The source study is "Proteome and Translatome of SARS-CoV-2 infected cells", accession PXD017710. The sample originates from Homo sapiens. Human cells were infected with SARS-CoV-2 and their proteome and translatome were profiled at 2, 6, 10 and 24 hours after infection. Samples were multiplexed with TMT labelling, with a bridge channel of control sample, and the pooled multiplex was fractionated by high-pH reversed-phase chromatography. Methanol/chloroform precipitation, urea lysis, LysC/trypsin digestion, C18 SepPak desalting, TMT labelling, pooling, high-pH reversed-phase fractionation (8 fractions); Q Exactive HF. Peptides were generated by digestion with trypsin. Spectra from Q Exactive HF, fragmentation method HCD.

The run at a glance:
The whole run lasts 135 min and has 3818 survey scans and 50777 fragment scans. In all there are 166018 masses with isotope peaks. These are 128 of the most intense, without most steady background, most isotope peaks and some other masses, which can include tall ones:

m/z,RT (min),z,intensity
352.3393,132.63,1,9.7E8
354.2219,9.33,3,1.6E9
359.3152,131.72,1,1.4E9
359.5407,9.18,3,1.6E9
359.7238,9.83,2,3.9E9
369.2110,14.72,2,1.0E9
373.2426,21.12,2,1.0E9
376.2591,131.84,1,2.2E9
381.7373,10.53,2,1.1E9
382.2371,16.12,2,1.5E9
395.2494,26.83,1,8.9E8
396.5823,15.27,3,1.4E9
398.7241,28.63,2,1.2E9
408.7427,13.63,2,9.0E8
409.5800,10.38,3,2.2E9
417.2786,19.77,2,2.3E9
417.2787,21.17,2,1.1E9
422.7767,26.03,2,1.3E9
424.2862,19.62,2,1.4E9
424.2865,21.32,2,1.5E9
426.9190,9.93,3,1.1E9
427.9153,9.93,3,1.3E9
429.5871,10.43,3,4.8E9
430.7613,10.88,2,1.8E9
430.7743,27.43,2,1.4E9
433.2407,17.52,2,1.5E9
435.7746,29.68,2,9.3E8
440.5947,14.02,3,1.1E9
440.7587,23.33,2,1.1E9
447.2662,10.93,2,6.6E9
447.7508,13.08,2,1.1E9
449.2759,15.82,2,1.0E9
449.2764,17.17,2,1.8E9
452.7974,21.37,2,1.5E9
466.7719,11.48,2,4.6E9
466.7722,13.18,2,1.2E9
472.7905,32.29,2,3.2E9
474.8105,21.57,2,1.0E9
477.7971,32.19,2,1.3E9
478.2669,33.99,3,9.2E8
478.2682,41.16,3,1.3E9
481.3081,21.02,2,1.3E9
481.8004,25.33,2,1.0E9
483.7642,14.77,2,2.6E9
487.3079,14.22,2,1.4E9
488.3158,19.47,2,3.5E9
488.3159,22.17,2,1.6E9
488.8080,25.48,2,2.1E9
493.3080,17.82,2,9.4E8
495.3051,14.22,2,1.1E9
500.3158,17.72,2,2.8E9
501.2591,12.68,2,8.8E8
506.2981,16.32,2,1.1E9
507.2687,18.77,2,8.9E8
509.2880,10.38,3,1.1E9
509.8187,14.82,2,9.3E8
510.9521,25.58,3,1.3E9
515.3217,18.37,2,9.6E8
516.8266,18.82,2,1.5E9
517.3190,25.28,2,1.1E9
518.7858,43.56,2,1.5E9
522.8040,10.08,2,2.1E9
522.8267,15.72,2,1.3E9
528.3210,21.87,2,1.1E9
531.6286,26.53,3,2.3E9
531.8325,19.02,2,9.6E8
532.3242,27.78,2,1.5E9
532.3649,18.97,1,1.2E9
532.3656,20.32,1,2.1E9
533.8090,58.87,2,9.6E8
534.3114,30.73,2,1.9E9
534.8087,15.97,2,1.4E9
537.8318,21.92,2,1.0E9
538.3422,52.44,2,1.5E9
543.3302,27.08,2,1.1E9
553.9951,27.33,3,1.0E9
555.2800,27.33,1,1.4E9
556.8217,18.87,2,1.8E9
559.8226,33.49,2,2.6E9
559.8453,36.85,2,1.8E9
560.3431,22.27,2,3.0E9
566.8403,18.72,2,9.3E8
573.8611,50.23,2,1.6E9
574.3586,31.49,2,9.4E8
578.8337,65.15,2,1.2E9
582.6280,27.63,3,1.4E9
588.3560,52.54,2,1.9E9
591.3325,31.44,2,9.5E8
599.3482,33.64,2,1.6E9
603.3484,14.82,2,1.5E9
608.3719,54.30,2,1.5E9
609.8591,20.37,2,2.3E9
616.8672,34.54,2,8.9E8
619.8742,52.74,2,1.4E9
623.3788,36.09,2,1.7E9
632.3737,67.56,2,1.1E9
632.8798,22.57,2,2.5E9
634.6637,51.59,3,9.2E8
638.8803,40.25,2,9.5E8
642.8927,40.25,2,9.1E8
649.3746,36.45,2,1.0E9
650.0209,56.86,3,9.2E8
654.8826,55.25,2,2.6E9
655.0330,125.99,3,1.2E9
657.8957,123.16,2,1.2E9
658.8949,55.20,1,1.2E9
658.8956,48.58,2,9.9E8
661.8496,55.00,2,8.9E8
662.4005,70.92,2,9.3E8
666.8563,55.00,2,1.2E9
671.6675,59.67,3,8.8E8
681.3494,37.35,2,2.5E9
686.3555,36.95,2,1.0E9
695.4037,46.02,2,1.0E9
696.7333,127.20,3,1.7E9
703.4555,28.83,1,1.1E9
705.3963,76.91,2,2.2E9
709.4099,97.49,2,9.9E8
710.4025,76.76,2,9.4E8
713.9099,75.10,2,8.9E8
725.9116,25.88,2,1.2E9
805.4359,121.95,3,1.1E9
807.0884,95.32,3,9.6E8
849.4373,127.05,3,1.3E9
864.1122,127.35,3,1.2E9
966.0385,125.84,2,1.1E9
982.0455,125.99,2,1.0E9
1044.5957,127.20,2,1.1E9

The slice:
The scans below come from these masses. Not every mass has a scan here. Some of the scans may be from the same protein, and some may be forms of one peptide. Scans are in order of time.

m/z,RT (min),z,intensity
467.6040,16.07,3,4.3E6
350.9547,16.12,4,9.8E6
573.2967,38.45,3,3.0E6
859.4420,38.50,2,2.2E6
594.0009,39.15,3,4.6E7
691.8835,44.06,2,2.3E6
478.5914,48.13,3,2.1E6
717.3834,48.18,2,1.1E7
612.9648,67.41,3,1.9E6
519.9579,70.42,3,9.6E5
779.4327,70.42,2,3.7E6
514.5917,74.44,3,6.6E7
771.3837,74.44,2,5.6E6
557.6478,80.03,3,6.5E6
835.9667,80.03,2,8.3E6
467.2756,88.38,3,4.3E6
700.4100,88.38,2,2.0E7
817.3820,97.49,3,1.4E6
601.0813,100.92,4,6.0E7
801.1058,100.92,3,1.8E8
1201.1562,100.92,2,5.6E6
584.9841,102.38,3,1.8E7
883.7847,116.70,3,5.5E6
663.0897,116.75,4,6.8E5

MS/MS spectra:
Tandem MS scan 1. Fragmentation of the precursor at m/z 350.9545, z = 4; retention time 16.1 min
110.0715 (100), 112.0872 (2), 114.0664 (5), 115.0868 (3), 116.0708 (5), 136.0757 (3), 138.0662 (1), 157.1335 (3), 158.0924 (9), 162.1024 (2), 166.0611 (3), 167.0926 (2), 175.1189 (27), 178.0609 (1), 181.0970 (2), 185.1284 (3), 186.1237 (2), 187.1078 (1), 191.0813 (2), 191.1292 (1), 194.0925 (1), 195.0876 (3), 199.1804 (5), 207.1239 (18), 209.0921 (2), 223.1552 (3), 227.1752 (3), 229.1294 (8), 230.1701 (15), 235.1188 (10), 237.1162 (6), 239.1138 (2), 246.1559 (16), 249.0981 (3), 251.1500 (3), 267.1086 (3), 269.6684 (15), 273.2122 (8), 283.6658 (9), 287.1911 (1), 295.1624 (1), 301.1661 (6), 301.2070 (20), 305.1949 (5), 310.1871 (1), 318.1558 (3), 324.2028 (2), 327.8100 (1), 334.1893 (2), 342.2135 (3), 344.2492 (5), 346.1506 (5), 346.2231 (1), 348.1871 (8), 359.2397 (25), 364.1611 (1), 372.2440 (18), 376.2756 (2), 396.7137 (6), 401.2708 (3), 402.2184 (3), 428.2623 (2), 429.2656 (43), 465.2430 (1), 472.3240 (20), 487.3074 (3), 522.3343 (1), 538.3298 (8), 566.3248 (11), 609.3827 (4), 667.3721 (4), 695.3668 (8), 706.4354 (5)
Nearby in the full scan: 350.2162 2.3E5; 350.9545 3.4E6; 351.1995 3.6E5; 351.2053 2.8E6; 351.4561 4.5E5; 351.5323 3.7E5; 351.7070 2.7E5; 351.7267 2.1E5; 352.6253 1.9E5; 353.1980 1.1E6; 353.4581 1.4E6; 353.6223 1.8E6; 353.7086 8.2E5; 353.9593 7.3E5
Ions assigned: 110.0715 -> H immonium, 112.0872 -> R-NH3 immonium, 157.1335 -> int LA-CO, 158.0924 -> y1-NH3, 167.0926 -> int GH-CO, 175.1189 -> y1, 185.1284 -> int LA, 195.0876 -> int GH, 199.1804 -> int LL-CO, 207.1239 -> int PH-CO, 223.1552 -> int HL-CO, 227.1752 -> int LL, 229.1294 -> y2-NH3, 230.1701 -> whole tag, 235.1188 -> int PH, 239.1138 -> int HE-CO, 246.1559 -> y2, 249.0981 -> int HE-H2O, 251.1500 -> int HL, 267.1086 -> int HE, 273.2122 -> a1, 283.6658 -> b4^2, 301.2070 -> b1, 305.1949 -> y5^2, 342.2135 -> y3-NH3, 344.2492 -> a2, 346.1506 -> int HEP-H2O, 348.1871 -> b5^2, 359.2397 -> y3, 364.1611 -> int HEP, 372.2440 -> b2, 396.7137 -> b6^2, 401.2708 -> a3, 429.2656 -> b3, 465.2430 -> b7^2, 472.3240 -> y4, 538.3298 -> a4, 566.3248 -> b4, 609.3827 -> y5, 667.3721 -> a5, 695.3668 -> b5, 706.4354 -> y6
Best hit: (tmt)-AAGHEPHLLAR, firm, 99%

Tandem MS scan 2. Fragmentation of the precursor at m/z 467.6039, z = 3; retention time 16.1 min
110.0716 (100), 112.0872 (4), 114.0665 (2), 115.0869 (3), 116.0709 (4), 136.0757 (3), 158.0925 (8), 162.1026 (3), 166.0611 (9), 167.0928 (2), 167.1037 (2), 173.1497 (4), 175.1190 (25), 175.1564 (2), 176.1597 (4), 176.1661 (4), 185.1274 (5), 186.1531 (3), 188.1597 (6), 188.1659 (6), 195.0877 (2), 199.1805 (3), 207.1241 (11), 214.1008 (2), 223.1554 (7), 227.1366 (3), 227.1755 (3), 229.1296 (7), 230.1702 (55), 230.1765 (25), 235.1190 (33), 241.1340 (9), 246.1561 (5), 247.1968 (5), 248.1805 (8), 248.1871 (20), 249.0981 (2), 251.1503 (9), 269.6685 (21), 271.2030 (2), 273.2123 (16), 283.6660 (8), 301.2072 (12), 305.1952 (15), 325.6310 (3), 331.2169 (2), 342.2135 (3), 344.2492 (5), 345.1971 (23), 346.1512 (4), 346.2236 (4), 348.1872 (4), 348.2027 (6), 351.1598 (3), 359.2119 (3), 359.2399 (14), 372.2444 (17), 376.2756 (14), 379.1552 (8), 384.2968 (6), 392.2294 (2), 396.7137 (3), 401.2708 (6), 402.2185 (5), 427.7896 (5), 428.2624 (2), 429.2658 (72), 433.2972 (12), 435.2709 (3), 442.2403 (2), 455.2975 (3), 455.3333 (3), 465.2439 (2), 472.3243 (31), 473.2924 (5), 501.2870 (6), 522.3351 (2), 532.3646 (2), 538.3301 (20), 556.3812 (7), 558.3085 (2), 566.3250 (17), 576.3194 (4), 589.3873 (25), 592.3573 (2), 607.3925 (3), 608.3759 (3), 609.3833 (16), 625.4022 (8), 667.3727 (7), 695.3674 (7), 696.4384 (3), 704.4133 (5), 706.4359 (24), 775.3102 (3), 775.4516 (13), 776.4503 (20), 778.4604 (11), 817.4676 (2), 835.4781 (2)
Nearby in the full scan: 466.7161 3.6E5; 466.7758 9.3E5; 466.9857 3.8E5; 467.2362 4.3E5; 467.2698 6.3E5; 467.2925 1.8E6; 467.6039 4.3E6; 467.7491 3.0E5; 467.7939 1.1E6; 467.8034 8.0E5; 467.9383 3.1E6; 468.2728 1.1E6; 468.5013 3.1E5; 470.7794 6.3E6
The same neutral mass as scan 1, at another charge and at about the same time. The peaks in common include scan 1's b7^2, y1, y2, y3, y4, y5, y5^2 and y6.
Ions assigned: 110.0716 -> H immonium, 112.0872 -> R-NH3 immonium, 158.0925 -> y1-NH3, 167.0928 -> int GH-CO, 175.1190 -> y1, 185.1274 -> int LA, 195.0877 -> int GH, 199.1805 -> int LL-CO, 207.1241 -> int PH-CO, 223.1554 -> int HL-CO, 227.1755 -> int LL, 229.1296 -> y2-NH3, 230.1702 -> whole tag, 235.1190 -> int PH, 246.1561 -> y2, 251.1503 -> int HL, 273.2123 -> a1, 283.6660 -> b4^2, 301.2072 -> b1, 305.1952 -> y5^2, 342.2135 -> y3-NH3, 344.2492 -> a2, 348.1872 -> b5^2, 348.2027 -> int PHL, 359.2399 -> y3, 372.2444 -> b2, 396.7137 -> b6^2, 401.2708 -> a3, 429.2658 -> b3, 435.2709 -> int HLLA, 455.2975 -> y4-NH3, 465.2439 -> b7^2, 472.3243 -> y4, 538.3301 -> a4, 566.3250 -> b4, 592.3573 -> y5-NH3, 609.3833 -> y5, 667.3727 -> a5, 695.3674 -> b5, 706.4359 -> y6, 817.4676 -> y7-H2O, 835.4781 -> y7
Best hit: (tmt)-AAGHEPHLLAR, firm, 99%

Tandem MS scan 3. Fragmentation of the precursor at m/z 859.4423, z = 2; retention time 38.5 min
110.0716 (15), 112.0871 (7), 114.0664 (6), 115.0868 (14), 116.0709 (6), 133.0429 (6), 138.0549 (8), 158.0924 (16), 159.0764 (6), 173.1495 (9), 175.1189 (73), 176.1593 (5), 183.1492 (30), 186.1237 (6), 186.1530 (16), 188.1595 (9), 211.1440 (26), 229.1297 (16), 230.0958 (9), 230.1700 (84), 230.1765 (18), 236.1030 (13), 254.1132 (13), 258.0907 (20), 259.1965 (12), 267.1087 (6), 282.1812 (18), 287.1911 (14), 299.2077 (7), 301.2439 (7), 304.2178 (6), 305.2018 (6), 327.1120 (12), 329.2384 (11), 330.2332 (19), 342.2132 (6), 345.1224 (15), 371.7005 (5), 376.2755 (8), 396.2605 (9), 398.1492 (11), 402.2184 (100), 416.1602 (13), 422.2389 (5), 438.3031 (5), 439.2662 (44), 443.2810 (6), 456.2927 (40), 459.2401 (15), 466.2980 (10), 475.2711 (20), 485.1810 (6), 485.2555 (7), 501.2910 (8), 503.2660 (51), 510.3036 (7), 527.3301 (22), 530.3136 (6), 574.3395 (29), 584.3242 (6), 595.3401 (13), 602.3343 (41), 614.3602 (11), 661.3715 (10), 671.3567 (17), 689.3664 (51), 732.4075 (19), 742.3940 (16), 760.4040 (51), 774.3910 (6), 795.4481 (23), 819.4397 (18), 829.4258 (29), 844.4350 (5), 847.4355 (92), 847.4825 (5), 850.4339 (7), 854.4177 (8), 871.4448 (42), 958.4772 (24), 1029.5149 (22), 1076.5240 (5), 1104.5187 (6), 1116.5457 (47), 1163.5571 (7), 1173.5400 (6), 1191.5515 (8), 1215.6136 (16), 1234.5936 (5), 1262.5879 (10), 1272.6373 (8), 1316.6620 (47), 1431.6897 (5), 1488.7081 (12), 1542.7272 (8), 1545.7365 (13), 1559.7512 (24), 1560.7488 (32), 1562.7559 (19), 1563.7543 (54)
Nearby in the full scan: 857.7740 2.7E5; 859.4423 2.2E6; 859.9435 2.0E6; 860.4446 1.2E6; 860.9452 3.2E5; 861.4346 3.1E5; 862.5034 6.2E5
Ions assigned: 112.0871 -> R-NH3 immonium, 133.0429 -> C(cam) immonium, 158.0924 -> y1-NH3, 159.0764 -> int SA, 175.1189 -> y1, 183.1492 -> int PL-CO, 211.1440 -> int PL, 229.1297 -> y2-NH3, 230.0958 -> int PC(cam)-CO, 230.1700 -> whole tag, 258.0907 -> int PC(cam), 259.1965 -> a1, 282.1812 -> int APL, 287.1911 -> b1, 327.1120 -> int SPC(cam)-H2O, 342.2132 -> y3-NH3, 345.1224 -> int SPC(cam), 402.2184 -> b2, 416.1602 -> int ASPC(cam), 439.2662 -> y4-NH3, 456.2927 -> y4, 475.2711 -> a3, 485.2555 -> b3-H2O, 503.2660 -> b3, 510.3036 -> y5-NH3, 527.3301 -> y5, 574.3395 -> a4, 584.3242 -> b4-H2O, 602.3343 -> b4, 614.3602 -> y6, 661.3715 -> a5, 671.3567 -> b5-H2O, 689.3664 -> b5, 732.4075 -> a6, 742.3940 -> b6-H2O, 760.4040 -> b6, 774.3910 -> y7, 819.4397 -> a7, 829.4258 -> b7-H2O, 847.4355 -> b7, 850.4339 -> precursor-H2O^2, 854.4177 -> y8-NH3, 871.4448 -> y8, 958.4772 -> y9, 1029.5149 -> y10, 1076.5240 -> a9, 1104.5187 -> b9, 1116.5457 -> y11, 1163.5571 -> a10, 1173.5400 -> b10-H2O, 1191.5515 -> b10, 1215.6136 -> y12, 1234.5936 -> a11, 1262.5879 -> b11, 1316.6620 -> y13, 1431.6897 -> y14
Best hit: (tmt)-GDTVSASPC(cam)SAPLAR, firm, 99%

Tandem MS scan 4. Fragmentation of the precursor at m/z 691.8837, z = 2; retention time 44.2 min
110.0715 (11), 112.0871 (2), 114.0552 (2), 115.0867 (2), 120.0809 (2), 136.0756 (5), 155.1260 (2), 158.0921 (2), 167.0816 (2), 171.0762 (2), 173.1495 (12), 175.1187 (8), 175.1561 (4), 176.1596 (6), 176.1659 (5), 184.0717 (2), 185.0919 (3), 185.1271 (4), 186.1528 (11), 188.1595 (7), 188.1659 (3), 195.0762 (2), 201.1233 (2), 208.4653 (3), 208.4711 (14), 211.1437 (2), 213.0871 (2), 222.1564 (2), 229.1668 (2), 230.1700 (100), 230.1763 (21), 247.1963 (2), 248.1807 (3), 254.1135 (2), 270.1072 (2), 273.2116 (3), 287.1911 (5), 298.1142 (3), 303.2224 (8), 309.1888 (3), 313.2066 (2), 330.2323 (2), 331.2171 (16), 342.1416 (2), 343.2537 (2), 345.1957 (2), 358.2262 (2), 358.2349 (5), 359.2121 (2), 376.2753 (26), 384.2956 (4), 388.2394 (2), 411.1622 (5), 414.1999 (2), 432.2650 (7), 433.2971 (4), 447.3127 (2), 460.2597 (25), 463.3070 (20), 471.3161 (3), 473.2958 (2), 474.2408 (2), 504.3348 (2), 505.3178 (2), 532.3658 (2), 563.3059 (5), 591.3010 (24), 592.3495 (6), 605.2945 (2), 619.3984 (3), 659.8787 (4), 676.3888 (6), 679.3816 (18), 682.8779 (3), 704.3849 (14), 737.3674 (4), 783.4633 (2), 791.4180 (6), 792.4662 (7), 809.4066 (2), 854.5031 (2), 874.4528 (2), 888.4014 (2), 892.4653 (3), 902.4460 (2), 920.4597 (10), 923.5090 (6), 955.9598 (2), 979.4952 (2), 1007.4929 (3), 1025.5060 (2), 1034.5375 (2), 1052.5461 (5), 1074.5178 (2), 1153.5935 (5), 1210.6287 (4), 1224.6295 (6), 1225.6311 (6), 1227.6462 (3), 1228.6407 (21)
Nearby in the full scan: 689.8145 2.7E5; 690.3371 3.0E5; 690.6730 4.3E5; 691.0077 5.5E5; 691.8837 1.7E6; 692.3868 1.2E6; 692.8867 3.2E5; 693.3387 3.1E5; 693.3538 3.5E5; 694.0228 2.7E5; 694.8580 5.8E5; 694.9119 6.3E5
Ions assigned: 230.1700 -> whole tag, 303.2224 -> a1, 331.2171 -> b1, 376.2753 -> y1, 432.2650 -> a2, 460.2597 -> b2, 463.3070 -> y2, 563.3059 -> a3, 591.3010 -> b3, 592.3495 -> y3, 676.3888 -> a4, 679.3816 -> y4, 682.8779 -> precursor-H2O^2, 704.3849 -> b4, 791.4180 -> b5, 792.4662 -> y5, 892.4653 -> a6, 902.4460 -> b6-H2O, 920.4597 -> b6, 923.5090 -> y6, 979.4952 -> a7, 1007.4929 -> b7, 1034.5375 -> y7-H2O, 1052.5461 -> y7
Best hit: (tmt)-TEMLSESK(tmt), firm, 99%

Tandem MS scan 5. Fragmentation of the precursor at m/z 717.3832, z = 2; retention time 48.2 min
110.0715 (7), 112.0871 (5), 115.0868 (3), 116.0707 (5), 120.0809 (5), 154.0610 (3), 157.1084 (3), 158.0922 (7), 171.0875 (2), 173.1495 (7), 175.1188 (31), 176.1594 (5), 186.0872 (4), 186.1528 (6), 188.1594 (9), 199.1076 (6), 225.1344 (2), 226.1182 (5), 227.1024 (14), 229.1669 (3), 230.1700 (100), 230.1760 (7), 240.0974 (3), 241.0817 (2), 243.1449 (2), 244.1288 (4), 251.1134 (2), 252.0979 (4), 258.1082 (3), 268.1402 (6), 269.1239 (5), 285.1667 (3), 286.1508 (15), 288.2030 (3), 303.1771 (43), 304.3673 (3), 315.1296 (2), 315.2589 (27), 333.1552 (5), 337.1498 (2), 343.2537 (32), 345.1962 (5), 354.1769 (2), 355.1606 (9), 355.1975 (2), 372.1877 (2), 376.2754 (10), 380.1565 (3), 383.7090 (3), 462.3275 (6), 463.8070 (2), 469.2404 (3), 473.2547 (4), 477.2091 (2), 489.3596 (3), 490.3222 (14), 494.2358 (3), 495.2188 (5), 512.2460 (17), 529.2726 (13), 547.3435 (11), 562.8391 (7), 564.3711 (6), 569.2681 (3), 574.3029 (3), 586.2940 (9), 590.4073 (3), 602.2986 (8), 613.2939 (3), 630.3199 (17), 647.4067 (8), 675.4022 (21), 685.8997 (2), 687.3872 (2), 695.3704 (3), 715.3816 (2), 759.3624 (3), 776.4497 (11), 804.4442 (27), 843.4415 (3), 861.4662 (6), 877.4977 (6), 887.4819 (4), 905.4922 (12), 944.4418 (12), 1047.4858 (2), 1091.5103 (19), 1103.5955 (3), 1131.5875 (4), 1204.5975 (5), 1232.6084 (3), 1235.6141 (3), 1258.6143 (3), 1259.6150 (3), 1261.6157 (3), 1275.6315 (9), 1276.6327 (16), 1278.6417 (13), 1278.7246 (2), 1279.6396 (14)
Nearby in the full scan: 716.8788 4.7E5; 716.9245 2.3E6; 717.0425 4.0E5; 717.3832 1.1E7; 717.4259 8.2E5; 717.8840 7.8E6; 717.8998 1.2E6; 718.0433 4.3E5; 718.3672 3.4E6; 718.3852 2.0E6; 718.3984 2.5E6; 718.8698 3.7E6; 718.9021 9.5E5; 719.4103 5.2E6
Ions assigned: 112.0871 -> R-NH3 immonium, 120.0809 -> F immonium, 157.1084 -> y1-H2O, 158.0922 -> y1-NH3, 175.1188 -> y1, 186.0872 -> int GQ, 199.1076 -> int TP, 227.1024 -> int PE, 230.1700 -> whole tag, 240.0974 -> int QE-H2O, 258.1082 -> int QE, 285.1667 -> y2-H2O, 286.1508 -> y2-NH3, 303.1771 -> y2, 315.1296 -> int GQE, 315.2589 -> a1, 333.1552 -> int FGQ, 337.1498 -> int PEQ-H2O, 343.2537 -> b1, 355.1606 -> int PEQ, 462.3275 -> a2, 490.3222 -> b2, 512.2460 -> y4-NH3, 529.2726 -> y4, 547.3435 -> b3, 613.2939 -> y5-NH3, 630.3199 -> y5, 647.4067 -> a4, 675.4022 -> b4, 759.3624 -> y6, 776.4497 -> a5, 804.4442 -> b5, 877.4977 -> a6, 887.4819 -> b6-H2O, 905.4922 -> b6, 944.4418 -> y8, 1091.5103 -> y9, 1103.5955 -> a8, 1131.5875 -> b8
Best hit: (tmt)-LFGQETPEQR, firm, 99%

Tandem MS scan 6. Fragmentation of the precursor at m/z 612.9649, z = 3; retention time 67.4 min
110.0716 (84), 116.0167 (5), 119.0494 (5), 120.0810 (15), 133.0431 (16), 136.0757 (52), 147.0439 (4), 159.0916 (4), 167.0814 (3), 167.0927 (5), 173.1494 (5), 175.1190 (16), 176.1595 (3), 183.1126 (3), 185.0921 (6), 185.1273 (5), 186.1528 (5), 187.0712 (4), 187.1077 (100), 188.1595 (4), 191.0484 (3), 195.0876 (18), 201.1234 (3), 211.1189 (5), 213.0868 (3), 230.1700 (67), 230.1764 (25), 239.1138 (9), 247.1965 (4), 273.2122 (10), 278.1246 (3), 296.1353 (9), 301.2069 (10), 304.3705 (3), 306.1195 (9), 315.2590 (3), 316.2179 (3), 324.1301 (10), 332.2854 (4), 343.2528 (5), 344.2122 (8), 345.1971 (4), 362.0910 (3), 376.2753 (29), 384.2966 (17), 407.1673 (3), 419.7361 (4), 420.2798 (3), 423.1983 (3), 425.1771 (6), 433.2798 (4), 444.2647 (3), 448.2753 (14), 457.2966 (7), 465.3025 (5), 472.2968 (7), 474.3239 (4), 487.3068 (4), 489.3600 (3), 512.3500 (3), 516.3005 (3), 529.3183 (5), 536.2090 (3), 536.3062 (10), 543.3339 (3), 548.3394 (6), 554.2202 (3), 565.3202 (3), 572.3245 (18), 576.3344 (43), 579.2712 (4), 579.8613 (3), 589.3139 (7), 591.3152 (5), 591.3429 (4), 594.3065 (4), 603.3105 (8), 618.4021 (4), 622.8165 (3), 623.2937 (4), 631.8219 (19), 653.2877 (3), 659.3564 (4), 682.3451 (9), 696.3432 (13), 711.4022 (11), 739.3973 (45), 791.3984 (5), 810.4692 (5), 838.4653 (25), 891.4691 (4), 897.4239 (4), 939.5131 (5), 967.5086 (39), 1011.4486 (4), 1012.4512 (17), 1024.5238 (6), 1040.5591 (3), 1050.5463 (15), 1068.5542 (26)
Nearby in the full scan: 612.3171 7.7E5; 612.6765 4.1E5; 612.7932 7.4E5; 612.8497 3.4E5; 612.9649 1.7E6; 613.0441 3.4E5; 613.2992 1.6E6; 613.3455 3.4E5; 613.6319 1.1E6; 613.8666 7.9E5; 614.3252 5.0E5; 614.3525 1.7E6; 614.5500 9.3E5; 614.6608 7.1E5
Ions assigned: 110.0716 -> H immonium, 120.0810 -> F immonium, 133.0431 -> C(cam) immonium, 136.0757 -> Y immonium, 167.0927 -> int HG-CO, 187.0712 -> int GE, 187.1077 -> y2, 195.0876 -> int HG, 211.1189 -> int TH-CO, 230.1700 -> whole tag, 239.1138 -> int TH, 273.2122 -> a1, 278.1246 -> int THG-H2O, 296.1353 -> int THG, 301.2069 -> b1, 306.1195 -> int HGE-H2O, 324.1301 -> int HGE, 420.2798 -> a2, 423.1983 -> int HGEV, 425.1771 -> int ETHG, 448.2753 -> b2, 548.3394 -> a3, 576.3344 -> b3, 594.3065 -> b8-H2O^2, 603.3105 -> b8^2, 622.8165 -> b9-H2O^2, 631.8219 -> b9^2, 696.3432 -> b10^2, 711.4022 -> a4, 739.3973 -> b4, 810.4692 -> a5, 838.4653 -> b5, 939.5131 -> a6, 967.5086 -> b6, 1040.5591 -> a7, 1050.5463 -> b7-H2O, 1068.5542 -> b7
Best hit: (tmt)-AFQYVETHGEVC(cam)PA, firm, 99%

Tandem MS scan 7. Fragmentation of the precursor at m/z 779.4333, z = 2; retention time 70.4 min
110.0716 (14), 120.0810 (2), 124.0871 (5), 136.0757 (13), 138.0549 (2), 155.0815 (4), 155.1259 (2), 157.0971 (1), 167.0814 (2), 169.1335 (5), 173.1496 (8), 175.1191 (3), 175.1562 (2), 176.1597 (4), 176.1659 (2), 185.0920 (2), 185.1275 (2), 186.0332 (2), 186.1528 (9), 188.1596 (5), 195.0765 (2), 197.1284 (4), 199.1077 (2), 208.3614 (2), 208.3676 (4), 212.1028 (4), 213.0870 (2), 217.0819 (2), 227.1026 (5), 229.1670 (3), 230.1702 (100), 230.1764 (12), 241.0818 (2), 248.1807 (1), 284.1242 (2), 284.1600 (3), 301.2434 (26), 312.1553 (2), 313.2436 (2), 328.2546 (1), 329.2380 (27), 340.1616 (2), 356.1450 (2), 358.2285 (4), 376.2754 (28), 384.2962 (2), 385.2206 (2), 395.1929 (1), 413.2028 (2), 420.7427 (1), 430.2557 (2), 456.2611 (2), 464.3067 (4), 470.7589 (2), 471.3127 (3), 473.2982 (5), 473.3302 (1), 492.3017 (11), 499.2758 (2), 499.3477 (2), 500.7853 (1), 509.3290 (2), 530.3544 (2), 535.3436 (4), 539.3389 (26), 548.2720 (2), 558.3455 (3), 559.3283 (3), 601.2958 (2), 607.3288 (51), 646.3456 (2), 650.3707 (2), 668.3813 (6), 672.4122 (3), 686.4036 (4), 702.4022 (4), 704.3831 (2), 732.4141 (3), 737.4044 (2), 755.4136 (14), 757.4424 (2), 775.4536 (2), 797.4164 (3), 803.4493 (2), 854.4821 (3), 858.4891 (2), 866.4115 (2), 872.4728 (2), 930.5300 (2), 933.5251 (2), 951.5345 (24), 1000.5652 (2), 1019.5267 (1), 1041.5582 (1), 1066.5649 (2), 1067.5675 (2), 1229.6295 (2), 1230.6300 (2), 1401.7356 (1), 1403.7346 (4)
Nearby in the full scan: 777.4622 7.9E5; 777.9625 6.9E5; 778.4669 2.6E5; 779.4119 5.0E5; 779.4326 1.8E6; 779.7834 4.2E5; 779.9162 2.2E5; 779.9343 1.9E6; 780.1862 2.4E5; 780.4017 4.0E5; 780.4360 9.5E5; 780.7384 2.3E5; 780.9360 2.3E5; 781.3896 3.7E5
Ions assigned: 136.0757 -> Y immonium, 169.1335 -> int PV-CO, 185.0920 -> int DP-CO, 197.1284 -> int PV, 213.0870 -> int DP, 217.0819 -> int SE, 230.1702 -> whole tag, 284.1600 -> int PVS, 301.2434 -> a1, 312.1553 -> int DPV, 329.2380 -> b1, 376.2754 -> y1, 413.2028 -> int PVSE, 464.3067 -> a2, 492.3017 -> b2, 539.3389 -> y2, 607.3288 -> b3, 650.3707 -> y3-H2O, 668.3813 -> y3, 704.3831 -> b4, 737.4044 -> y4-H2O, 755.4136 -> y4, 775.4536 -> a5, 803.4493 -> b5, 854.4821 -> y5, 872.4728 -> b6-H2O, 933.5251 -> y6-H2O, 951.5345 -> y6, 1019.5267 -> b7, 1066.5649 -> y7, 1067.5675 -> y7 M+1, 1229.6295 -> y8, 1230.6300 -> y8 M+1
Best hit: (tmt)-VYDPVSEYK(tmt), firm, 99%

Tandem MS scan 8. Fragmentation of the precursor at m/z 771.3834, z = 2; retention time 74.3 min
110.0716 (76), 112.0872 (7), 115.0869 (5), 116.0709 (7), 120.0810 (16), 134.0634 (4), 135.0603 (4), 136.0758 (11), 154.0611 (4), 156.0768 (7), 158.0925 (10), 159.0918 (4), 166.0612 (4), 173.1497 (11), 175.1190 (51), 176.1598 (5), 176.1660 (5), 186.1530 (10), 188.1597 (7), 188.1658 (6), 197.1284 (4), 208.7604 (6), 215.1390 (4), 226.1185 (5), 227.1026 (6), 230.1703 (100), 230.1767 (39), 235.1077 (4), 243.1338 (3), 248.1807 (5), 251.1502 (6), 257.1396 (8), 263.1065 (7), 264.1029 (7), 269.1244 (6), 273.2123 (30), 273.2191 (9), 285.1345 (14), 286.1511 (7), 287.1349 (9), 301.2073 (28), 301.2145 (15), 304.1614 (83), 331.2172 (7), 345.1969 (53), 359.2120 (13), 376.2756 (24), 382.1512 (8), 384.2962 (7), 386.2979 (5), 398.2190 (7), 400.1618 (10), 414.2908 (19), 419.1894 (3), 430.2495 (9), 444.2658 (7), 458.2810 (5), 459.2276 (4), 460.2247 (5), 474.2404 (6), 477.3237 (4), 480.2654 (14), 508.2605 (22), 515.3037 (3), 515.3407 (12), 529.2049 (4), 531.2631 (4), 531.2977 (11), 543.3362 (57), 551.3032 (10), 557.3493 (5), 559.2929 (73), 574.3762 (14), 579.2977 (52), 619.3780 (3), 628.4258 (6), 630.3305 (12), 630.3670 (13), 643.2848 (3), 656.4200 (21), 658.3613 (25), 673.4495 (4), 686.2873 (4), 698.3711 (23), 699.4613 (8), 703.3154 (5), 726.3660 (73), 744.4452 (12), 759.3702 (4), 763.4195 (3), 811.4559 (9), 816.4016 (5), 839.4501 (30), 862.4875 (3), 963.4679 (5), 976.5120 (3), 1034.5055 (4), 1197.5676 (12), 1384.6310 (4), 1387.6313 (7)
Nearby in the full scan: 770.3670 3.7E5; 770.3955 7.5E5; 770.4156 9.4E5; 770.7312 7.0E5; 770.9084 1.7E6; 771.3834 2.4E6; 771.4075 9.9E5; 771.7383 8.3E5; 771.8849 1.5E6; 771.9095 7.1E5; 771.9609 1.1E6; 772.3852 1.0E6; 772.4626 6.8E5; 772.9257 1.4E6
Ions assigned: 110.0716 -> H immonium, 112.0872 -> R-NH3 immonium, 120.0810 -> F immonium, 136.0758 -> Y immonium, 158.0925 -> y1-NH3, 175.1190 -> y1, 230.1703 -> whole tag, 286.1511 -> y2-H2O, 287.1349 -> y2-NH3, 304.1614 -> y2, 345.1969 -> b1, 398.2190 -> int FIH, 400.1618 -> int HFD, 419.1894 -> y3, 480.2654 -> a2, 508.2605 -> b2, 529.2049 -> int HFDE, 551.3032 -> a3, 579.2977 -> b3, 686.2873 -> y5-NH3, 698.3711 -> a4, 703.3154 -> y5, 726.3660 -> b4, 811.4559 -> a5, 816.4016 -> y6, 839.4501 -> b5, 963.4679 -> y7, 976.5120 -> b6, 1034.5055 -> y8, 1197.5676 -> y9
Best hit: (tmt)-DYAFIHFDER, firm, 99%
Likely interfering peptide: (tmt)-DLGDEYGWK(tmt), 2+, precursor 770.91. Ions: 376.2756 -> y1, 458.2810 -> b2, 515.3037 -> b3, 619.3780 -> y3, 630.3305 -> b4, 759.3702 -> b5

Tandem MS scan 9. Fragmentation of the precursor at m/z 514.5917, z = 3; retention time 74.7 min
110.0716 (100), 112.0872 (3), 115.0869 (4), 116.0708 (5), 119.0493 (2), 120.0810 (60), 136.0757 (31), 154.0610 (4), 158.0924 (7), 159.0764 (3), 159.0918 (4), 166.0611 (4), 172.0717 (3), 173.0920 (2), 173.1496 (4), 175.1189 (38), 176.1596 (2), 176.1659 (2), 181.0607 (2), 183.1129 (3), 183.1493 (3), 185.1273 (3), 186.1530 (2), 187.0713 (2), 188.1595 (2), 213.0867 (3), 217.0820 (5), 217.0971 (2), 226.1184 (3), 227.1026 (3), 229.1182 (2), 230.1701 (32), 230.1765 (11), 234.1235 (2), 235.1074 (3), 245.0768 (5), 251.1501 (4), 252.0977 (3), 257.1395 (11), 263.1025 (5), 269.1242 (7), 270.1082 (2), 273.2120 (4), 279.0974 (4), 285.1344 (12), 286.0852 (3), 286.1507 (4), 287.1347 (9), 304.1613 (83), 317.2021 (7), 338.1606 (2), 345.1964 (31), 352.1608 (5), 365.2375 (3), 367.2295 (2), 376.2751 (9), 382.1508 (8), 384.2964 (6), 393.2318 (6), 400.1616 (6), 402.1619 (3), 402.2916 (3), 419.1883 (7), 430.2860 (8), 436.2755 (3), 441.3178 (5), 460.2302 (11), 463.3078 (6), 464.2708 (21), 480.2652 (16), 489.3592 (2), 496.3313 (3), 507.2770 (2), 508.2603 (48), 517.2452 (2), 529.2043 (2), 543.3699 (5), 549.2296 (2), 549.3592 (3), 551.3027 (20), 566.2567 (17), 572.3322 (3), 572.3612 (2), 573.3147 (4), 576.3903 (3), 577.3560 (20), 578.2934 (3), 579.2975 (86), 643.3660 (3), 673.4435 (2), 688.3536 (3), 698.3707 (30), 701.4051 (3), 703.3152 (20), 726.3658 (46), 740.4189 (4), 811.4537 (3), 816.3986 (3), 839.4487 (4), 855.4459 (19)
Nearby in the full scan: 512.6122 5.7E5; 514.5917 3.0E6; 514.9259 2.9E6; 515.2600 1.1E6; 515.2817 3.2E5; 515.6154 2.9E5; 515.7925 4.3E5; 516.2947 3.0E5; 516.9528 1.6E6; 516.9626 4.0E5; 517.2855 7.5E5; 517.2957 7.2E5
Same neutral mass as scan 8, at another charge and at about the same time. Shared peaks include that scan's b3, b4, b5, y1, y2, y3, y5 and y6.
Ions assigned: 110.0716 -> H immonium, 112.0872 -> R-NH3 immonium, 120.0810 -> F immonium, 136.0757 -> Y immonium, 158.0924 -> y1-NH3, 175.1189 -> y1, 217.0820 -> int DE-CO, 230.1701 -> whole tag, 235.1074 -> int YA, 245.0768 -> int DE, 251.1501 -> int IH, 257.1395 -> int HF-CO, 263.1025 -> int FD, 285.1344 -> int HF, 286.1507 -> y2-H2O, 287.1347 -> y2-NH3, 304.1613 -> y2, 317.2021 -> a1, 345.1964 -> b1, 352.1608 -> y5^2, 400.1616 -> int HFD, 402.1619 -> y3-NH3, 419.1883 -> y3, 480.2652 -> a2, 508.2603 -> b2, 529.2043 -> int HFDE, 549.2296 -> y4-NH3, 551.3027 -> a3, 566.2567 -> y4, 579.2975 -> b3, 698.3707 -> a4, 703.3152 -> y5, 726.3658 -> b4, 811.4537 -> a5, 816.3986 -> y6, 839.4487 -> b5
Best hit: (tmt)-DYAFIHFDER, firm, 99%

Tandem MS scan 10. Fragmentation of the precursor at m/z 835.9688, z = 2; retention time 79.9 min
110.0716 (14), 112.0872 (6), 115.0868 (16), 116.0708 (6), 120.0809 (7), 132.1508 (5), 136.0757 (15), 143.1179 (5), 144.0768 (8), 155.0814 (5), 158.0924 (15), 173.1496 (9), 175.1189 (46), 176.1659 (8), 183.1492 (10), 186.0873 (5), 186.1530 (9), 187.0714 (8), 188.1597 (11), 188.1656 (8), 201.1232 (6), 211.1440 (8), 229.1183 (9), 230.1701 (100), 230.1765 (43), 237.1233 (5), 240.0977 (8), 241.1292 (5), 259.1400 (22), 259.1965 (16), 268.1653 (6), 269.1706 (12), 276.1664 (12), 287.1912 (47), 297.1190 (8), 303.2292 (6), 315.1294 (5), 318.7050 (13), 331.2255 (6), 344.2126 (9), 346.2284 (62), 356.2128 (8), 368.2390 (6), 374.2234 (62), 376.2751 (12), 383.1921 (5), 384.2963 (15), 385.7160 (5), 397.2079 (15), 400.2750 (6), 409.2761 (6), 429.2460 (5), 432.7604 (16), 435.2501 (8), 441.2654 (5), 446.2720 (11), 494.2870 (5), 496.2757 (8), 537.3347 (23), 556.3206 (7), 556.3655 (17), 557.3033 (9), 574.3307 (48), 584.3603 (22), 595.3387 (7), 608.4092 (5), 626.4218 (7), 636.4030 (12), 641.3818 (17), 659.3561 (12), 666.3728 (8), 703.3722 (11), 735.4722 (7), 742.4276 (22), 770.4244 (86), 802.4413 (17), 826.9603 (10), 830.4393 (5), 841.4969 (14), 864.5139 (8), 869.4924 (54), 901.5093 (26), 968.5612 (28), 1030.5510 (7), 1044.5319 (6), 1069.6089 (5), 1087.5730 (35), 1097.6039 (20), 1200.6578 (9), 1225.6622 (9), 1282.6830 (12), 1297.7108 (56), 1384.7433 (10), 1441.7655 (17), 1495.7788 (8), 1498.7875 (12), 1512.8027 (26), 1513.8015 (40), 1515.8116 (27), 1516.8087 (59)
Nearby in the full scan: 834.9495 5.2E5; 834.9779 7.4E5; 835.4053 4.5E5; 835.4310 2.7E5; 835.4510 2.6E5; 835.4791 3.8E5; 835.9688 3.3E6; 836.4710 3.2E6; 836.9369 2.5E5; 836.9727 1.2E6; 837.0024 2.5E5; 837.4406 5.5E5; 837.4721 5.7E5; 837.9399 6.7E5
Ions assigned: 112.0872 -> R-NH3 immonium, 158.0924 -> y1-NH3, 175.1189 -> y1, 183.1492 -> int PL-CO, 186.0873 -> int QG, 187.0714 -> int GE, 201.1232 -> int EV-CO, 211.1440 -> int PL, 229.1183 -> int EV, 230.1701 -> whole tag, 259.1400 -> y2-NH3, 259.1965 -> a1, 268.1653 -> int PLG, 276.1664 -> y2, 287.1912 -> b1, 297.1190 -> int EQG-H2O, 315.1294 -> int EQG, 346.2284 -> a2, 356.2128 -> b2-H2O, 374.2234 -> b2, 397.2079 -> int PLGE, 429.2460 -> y4-NH3, 446.2720 -> y4, 496.2757 -> int PLGEV, 556.3206 -> y5-H2O, 556.3655 -> a4, 557.3033 -> y5-NH3, 574.3307 -> y5, 584.3603 -> b4, 641.3818 -> b5, 703.3722 -> y6, 742.4276 -> a6, 770.4244 -> b6, 802.4413 -> y7, 826.9603 -> precursor-H2O^2, 841.4969 -> a7, 869.4924 -> b7, 901.5093 -> y8, 968.5612 -> b8, 1030.5510 -> y9, 1069.6089 -> a9, 1087.5730 -> y10, 1097.6039 -> b9, 1200.6578 -> y11, 1225.6622 -> b10, 1282.6830 -> b11, 1297.7108 -> y12, 1384.7433 -> y13
Best hit: (tmt)-GSPLGEVVEQGITR, firm, 99%

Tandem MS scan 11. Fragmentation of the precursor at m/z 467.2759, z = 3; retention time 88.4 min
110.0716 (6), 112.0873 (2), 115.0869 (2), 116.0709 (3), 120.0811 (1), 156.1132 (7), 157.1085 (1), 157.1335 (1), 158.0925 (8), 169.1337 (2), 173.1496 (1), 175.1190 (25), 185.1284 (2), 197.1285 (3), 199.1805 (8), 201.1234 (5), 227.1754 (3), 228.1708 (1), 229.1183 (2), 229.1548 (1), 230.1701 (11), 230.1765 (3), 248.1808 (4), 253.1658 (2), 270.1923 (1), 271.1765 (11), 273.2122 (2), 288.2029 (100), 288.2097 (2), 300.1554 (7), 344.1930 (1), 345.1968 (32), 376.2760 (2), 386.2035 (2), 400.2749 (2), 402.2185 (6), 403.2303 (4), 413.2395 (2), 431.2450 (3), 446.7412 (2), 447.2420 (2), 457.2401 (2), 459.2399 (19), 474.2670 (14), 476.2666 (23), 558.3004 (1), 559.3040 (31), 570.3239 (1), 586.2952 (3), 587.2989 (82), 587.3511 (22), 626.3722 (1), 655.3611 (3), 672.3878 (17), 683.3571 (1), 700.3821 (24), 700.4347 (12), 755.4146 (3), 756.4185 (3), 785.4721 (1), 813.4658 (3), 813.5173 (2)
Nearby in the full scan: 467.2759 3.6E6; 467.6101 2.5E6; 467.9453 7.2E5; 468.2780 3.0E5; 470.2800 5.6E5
Ions assigned: 112.0873 -> R-NH3 immonium, 157.1085 -> y1-H2O, 157.1335 -> int IA-CO, 158.0925 -> y1-NH3, 175.1190 -> y1, 185.1284 -> int IA, 199.1805 -> int IL-CO, 201.1234 -> int DL-CO, 227.1754 -> int IL, 229.1183 -> int DL, 230.1701 -> whole tag, 270.1923 -> y2-H2O, 271.1765 -> y2-NH3, 288.2029 -> y2, 300.1554 -> int IAD, 345.1968 -> b1, 386.2035 -> y3-NH3, 402.2185 -> b2, 403.2303 -> y3, 413.2395 -> int LIAD, 431.2450 -> a3, 457.2401 -> y4-NH3, 459.2399 -> b3, 474.2670 -> y4, 559.3040 -> a4, 570.3239 -> y5-NH3, 587.2989 -> b4, 587.3511 -> y5, 672.3878 -> a5, 683.3571 -> b5-NH3, 700.3821 -> b5, 700.4347 -> y6, 785.4721 -> a6, 813.4658 -> b6, 813.5173 -> y7
Best hit: (tmt)-N(deam)GGQILIADLR, firm, 99%

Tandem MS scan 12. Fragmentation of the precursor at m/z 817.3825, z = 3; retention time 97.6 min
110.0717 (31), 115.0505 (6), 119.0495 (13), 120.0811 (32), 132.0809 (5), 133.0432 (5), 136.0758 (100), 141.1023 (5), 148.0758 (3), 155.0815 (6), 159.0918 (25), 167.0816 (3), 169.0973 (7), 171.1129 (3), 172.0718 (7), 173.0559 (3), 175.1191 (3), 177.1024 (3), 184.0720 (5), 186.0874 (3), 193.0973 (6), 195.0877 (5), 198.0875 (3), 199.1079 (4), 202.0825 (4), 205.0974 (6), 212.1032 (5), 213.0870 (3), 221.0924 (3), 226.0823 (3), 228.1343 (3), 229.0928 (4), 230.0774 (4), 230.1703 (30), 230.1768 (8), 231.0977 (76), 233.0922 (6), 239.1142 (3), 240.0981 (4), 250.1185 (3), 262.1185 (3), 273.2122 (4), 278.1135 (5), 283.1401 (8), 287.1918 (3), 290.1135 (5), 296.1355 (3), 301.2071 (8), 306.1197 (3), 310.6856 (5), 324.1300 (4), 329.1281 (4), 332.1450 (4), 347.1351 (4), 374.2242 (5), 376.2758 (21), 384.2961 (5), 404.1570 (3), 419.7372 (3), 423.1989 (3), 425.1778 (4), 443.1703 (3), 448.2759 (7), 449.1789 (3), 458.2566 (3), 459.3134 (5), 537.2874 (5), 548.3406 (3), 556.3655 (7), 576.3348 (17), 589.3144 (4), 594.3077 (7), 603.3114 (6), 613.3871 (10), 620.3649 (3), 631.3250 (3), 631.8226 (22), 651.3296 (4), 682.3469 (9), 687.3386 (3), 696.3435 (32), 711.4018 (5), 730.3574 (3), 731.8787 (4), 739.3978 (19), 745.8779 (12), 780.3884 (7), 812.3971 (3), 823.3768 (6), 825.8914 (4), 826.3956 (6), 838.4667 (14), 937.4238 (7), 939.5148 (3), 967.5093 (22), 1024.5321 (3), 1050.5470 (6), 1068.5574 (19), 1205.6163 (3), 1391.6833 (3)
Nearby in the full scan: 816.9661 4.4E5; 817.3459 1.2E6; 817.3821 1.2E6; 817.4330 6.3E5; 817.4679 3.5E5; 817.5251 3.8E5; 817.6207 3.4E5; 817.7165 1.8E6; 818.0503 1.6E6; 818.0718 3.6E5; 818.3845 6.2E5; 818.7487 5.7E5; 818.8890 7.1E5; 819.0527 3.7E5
Compared with scan 6, this peptide measures about 613.25 Da heavier. The peaks in common include that scan's b3, b4, b5, b6, b7, b8^2, b9^2 and b10^2.
Ions assigned: 110.0717 -> H immonium, 120.0811 -> F immonium, 133.0432 -> C(cam) immonium, 136.0758 -> Y immonium, 141.1023 -> int PA-CO, 159.0918 -> W immonium, 169.0973 -> int PA, 171.1129 -> int TP-CO, 186.0874 -> int AN, 195.0877 -> int HG, 199.1079 -> int TP, 213.0870 -> y2-H2O, 230.1703 -> whole tag, 231.0977 -> y2, 239.1142 -> int TH, 273.2122 -> a1, 283.1401 -> int PAN, 296.1355 -> int THG, 301.2071 -> b1, 306.1197 -> int HGE-H2O, 324.1300 -> int HGE, 329.1281 -> int C(cam)PA, 332.1450 -> y3, 423.1989 -> int HGEV, 425.1778 -> int ETHG, 443.1703 -> int C(cam)PAN, 448.2759 -> b2, 548.3406 -> a3, 576.3348 -> b3, 594.3077 -> b8-H2O^2, 603.3114 -> b8^2, 631.8226 -> b9^2, 687.3386 -> b10-H2O^2, 696.3435 -> b10^2, 711.4018 -> a4, 739.3978 -> b4, 745.8779 -> b11^2, 825.8914 -> b12^2, 826.3956 -> b12^2 M+1, 838.4667 -> b5, 939.5148 -> a6, 967.5093 -> b6, 1050.5470 -> b7-H2O, 1068.5574 -> b7, 1205.6163 -> b8, 1391.6833 -> b10
Best hit: (tmt)-AFQYVETHGEVC(cam)PANWTPD, firm, 99%

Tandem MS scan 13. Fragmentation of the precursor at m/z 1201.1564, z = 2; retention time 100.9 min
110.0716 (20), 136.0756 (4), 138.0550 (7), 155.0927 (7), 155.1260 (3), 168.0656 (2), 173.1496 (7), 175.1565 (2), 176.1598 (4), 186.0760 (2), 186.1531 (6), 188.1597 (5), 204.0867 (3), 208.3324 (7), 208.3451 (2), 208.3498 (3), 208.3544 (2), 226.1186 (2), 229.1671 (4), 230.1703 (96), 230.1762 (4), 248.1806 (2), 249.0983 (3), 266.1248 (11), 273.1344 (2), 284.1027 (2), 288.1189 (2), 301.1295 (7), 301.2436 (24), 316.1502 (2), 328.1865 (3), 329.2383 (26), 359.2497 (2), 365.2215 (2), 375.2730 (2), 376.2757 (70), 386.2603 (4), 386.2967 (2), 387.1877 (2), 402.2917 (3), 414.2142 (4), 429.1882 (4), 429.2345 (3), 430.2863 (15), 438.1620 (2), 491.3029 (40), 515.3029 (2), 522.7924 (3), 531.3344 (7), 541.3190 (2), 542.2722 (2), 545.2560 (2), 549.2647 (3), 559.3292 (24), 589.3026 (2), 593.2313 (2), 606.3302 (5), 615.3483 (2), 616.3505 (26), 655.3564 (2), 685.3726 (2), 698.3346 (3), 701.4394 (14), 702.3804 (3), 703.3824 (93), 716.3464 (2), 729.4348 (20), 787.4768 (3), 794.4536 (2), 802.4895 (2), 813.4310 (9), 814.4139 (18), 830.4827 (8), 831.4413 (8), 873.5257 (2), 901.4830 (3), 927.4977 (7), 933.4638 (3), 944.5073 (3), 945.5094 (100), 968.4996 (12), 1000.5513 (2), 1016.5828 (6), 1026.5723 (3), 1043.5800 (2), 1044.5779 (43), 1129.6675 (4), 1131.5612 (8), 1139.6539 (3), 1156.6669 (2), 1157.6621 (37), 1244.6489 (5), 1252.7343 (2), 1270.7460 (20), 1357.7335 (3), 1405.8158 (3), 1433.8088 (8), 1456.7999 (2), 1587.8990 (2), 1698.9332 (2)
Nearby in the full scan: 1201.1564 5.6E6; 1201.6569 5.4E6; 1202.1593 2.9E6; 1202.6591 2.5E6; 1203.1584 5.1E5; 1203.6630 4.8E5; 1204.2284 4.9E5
Ions assigned: 110.0716 -> H immonium, 136.0756 -> Y immonium, 226.1186 -> int QP, 230.1703 -> whole tag, 266.1248 -> int HQ, 273.1344 -> int YH-CO, 288.1189 -> int TEG, 301.1295 -> int YH, 301.2436 -> a1, 316.1502 -> int TDV, 328.1865 -> int DVI, 329.2383 -> b1, 359.2497 -> y1-NH3, 376.2757 -> y1, 387.1877 -> int GLTD, 402.2917 -> a2, 414.2142 -> int LYH, 429.1882 -> int YHQ, 429.2345 -> int LTDV, 430.2863 -> b2, 491.3029 -> y2, 531.3344 -> a3, 541.3190 -> b3-H2O, 542.2722 -> int LYHQ, 559.3292 -> b3, 589.3026 -> y3-NH3, 606.3302 -> y3, 616.3505 -> b4, 685.3726 -> y4-H2O, 701.4394 -> a5, 703.3824 -> y4, 729.4348 -> b5, 802.4895 -> a6, 813.4310 -> y5-H2O, 814.4139 -> y5-NH3, 830.4827 -> b6, 831.4413 -> y5, 927.4977 -> b7-H2O, 945.5094 -> b7, 968.4996 -> y6, 1016.5828 -> a8, 1026.5723 -> b8-H2O, 1044.5779 -> b8, 1129.6675 -> a9, 1131.5612 -> y7, 1139.6539 -> b9-H2O, 1157.6621 -> b9, 1244.6489 -> y8, 1252.7343 -> b10-H2O, 1270.7460 -> b10, 1357.7335 -> y9, 1405.8158 -> a11, 1433.8088 -> b11, 1456.7999 -> y10, 1698.9332 -> b13
Best hit: (tmt)-VTEGLTDVILYHQPDDK(tmt), firm, 99%

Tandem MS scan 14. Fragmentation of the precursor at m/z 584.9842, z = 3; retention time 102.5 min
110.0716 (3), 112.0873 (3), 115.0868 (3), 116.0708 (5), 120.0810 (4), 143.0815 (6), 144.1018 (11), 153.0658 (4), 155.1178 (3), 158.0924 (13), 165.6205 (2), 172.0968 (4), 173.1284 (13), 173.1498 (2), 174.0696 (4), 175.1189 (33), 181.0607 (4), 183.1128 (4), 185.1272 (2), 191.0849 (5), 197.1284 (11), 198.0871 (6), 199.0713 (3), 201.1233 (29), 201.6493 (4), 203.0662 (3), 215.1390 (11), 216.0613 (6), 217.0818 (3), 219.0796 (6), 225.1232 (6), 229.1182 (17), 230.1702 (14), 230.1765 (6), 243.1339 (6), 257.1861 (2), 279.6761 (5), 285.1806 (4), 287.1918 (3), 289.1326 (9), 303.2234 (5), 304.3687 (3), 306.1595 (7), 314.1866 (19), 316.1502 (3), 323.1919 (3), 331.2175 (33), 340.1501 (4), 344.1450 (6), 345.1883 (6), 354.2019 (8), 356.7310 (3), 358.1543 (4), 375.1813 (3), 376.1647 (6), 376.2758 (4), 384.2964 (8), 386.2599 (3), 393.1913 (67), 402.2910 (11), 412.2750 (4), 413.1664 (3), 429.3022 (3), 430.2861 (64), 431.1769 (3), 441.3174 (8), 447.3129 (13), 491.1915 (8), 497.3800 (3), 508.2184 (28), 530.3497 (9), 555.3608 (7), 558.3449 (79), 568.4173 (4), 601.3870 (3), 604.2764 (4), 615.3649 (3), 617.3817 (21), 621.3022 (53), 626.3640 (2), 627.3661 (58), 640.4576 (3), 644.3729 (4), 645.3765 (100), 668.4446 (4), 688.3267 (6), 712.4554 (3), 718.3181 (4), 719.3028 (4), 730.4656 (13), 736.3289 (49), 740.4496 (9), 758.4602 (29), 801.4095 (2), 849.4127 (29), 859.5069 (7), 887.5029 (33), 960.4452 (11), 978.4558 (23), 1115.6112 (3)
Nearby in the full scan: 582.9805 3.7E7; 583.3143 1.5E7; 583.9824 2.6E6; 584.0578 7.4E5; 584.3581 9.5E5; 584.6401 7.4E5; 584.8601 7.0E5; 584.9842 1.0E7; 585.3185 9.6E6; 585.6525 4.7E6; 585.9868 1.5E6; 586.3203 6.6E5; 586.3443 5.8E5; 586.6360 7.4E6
Ions assigned: none made
Best hit: not identified

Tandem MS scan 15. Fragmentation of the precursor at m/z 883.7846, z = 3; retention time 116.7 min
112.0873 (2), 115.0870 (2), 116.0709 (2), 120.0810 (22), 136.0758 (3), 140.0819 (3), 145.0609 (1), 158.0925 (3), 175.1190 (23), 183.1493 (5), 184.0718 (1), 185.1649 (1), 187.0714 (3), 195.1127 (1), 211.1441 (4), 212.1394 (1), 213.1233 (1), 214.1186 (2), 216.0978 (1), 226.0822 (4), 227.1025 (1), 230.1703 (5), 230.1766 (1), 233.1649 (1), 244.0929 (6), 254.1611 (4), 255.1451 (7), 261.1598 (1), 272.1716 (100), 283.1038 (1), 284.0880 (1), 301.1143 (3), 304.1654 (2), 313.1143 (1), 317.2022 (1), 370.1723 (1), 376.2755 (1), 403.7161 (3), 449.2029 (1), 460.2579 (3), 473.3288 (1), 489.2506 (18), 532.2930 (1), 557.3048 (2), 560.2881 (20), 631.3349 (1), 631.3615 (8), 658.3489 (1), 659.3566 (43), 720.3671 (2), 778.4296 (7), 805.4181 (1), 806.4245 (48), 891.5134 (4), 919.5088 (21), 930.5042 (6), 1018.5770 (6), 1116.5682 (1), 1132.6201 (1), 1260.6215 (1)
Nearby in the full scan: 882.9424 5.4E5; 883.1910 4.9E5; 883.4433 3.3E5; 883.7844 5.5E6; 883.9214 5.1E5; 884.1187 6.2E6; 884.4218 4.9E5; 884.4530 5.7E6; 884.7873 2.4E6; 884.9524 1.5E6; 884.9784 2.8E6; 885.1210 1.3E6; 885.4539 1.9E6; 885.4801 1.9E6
Ions assigned: 112.0873 -> R-NH3 immonium, 120.0810 -> F immonium, 136.0758 -> Y immonium, 145.0609 -> int GS, 158.0925 -> y1-NH3, 175.1190 -> y1, 183.1493 -> int PL-CO, 187.0714 -> int DA, 211.1441 -> int PL, 214.1186 -> int VN, 216.0978 -> int AGS, 226.0822 -> int NE-H2O, 227.1025 -> int EP, 230.1703 -> whole tag, 233.1649 -> int FL-CO, 244.0929 -> int NE, 254.1611 -> y2-H2O, 255.1451 -> y2-NH3, 261.1598 -> int FL, 272.1716 -> y2, 283.1038 -> int NEG-H2O, 301.1143 -> int NEG, 317.2022 -> b1, 370.1723 -> y3-NH3, 449.2029 -> int YGLD, 489.2506 -> b3, 532.2930 -> a4, 557.3048 -> y5, 560.2881 -> b4, 631.3615 -> a5, 659.3566 -> b5, 720.3671 -> y6, 778.4296 -> a6, 806.4245 -> b6, 891.5134 -> a7, 919.5088 -> b7, 930.5042 -> y8, 1018.5770 -> b8, 1116.5682 -> y10, 1132.6201 -> b9, 1260.6215 -> y12
Best hit: (tmt)-SGDAVFLVNEGAGSGEPLYGLDPR, firm, 99%

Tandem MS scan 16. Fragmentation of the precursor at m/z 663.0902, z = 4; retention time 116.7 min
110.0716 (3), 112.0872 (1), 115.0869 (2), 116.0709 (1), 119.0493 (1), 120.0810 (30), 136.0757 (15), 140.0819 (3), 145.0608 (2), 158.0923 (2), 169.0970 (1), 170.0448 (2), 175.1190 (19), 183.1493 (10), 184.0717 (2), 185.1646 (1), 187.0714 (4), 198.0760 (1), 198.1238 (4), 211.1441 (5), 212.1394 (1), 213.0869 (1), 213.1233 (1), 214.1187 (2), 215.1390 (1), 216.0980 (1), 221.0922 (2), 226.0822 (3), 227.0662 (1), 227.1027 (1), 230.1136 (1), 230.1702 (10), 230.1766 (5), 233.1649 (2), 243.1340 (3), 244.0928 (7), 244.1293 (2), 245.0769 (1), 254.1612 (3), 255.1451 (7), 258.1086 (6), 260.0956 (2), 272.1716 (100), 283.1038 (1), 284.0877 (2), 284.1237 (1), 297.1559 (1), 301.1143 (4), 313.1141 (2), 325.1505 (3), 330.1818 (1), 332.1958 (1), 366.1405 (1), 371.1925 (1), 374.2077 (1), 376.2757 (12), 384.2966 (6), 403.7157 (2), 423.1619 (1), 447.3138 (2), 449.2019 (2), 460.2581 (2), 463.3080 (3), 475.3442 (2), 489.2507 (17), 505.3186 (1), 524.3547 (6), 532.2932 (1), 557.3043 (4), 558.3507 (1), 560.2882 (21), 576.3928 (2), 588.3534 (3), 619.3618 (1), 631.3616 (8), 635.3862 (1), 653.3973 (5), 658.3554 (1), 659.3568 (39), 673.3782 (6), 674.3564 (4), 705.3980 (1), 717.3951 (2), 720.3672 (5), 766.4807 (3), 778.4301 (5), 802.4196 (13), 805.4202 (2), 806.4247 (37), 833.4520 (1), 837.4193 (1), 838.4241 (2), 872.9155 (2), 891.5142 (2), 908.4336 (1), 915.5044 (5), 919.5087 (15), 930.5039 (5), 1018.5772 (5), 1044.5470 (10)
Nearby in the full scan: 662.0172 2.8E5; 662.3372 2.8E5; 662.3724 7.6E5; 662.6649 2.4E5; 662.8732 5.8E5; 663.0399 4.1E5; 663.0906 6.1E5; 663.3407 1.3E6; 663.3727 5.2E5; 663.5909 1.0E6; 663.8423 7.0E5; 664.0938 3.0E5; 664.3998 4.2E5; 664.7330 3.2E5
Same neutral mass as scan 15, at another charge and at about the same time. The peaks in common include scan 15's b6, b7, b8, y1, y2, y5, y6 and y8.
Ions assigned: 112.0872 -> R-NH3 immonium, 120.0810 -> F immonium, 136.0757 -> Y immonium, 145.0608 -> int GS, 158.0923 -> y1-NH3, 175.1190 -> y1, 183.1493 -> int PL-CO, 187.0714 -> int DA, 211.1441 -> int PL, 213.0869 -> int DP, 214.1187 -> int VN, 216.0980 -> int AGS, 221.0922 -> int YG, 226.0822 -> int NE-H2O, 227.1027 -> int EP, 230.1702 -> whole tag, 244.0928 -> int NE, 254.1612 -> y2-H2O, 255.1451 -> y2-NH3, 258.1086 -> int EGA, 272.1716 -> y2, 283.1038 -> int NEG-H2O, 284.1237 -> int GEP, 301.1143 -> int NEG, 374.2077 -> int PLY, 449.2019 -> int YGLD, 489.2507 -> b3, 532.2932 -> a4, 557.3043 -> y5, 560.2882 -> b4, 631.3616 -> a5, 659.3568 -> b5, 720.3672 -> y6, 778.4301 -> a6, 806.4247 -> b6, 833.4520 -> y7, 891.5142 -> a7, 919.5087 -> b7, 930.5039 -> y8, 1018.5772 -> b8
Best hit: (tmt)-SGDAVFLVNEGAGSGEPLYGLDPR, firm, 99%

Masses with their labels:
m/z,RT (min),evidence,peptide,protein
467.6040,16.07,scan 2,(tmt)-AAGHEPHLLAR,HPDL
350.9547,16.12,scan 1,(tmt)-AAGHEPHLLAR,HPDL
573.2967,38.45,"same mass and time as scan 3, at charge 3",(tmt)-GDTVSASPC(cam)SAPLAR,SKIC2
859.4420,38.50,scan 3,(tmt)-GDTVSASPC(cam)SAPLAR,SKIC2
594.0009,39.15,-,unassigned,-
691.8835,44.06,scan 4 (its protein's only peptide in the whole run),(tmt)-TEMLSESK(tmt),ASDURF (rests on one peptide)
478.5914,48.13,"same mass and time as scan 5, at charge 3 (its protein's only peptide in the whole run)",(tmt)-LFGQETPEQR,SNX4 (rests on one peptide)
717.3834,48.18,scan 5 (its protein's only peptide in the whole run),(tmt)-LFGQETPEQR,SNX4 (rests on one peptide)
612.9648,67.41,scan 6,(tmt)-AFQYVETHGEVC(cam)PA,PRDX3
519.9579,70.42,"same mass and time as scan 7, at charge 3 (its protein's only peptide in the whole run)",(tmt)-VYDPVSEYK(tmt),MTMR1 (rests on one peptide)
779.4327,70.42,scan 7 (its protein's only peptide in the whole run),(tmt)-VYDPVSEYK(tmt),MTMR1 (rests on one peptide)
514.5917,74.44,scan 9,(tmt)-DYAFIHFDER,SYNCRIP
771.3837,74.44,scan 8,(tmt)-DYAFIHFDER,SYNCRIP
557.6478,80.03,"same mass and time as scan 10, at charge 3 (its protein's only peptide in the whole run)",(tmt)-GSPLGEVVEQGITR,DAP3 (rests on one peptide)
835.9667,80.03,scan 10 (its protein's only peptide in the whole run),(tmt)-GSPLGEVVEQGITR,DAP3 (rests on one peptide)
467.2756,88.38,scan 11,(tmt)-N(deam)GGQILIADLR,SEC13
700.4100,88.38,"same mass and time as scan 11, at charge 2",(tmt)-N(deam)GGQILIADLR,SEC13
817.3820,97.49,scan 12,(tmt)-AFQYVETHGEVC(cam)PANWTPD,PRDX3
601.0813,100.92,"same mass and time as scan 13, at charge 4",(tmt)-VTEGLTDVILYHQPDDK(tmt),SYNCRIP
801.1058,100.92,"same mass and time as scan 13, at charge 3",(tmt)-VTEGLTDVILYHQPDDK(tmt),SYNCRIP
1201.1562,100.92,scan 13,(tmt)-VTEGLTDVILYHQPDDK(tmt),SYNCRIP
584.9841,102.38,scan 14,unassigned,-
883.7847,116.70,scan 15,(tmt)-SGDAVFLVNEGAGSGEPLYGLDPR,HPDL
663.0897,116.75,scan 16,(tmt)-SGDAVFLVNEGAGSGEPLYGLDPR,HPDL

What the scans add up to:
- Scans 1, 2, 15 and 16: 2 peptides of 4-hydroxyphenylpyruvate dioxygenase-like protein (HPDL, Q96IR7). These scans cover residues 49-72 and 299-309 of its 371 residues.
- Scans 6 and 12: 2 peptides of Thioredoxin-dependent peroxide reductase, mitochondrial (PRDX3, P30048). These scans cover residues 218-236 of its 256 residues.
- Scans 8, 9 and 13: 2 peptides of Heterogeneous nuclear ribonucleoprotein Q (SYNCRIP, O60506). These scans cover residues 266-282 and 372-381 of its 623 residues.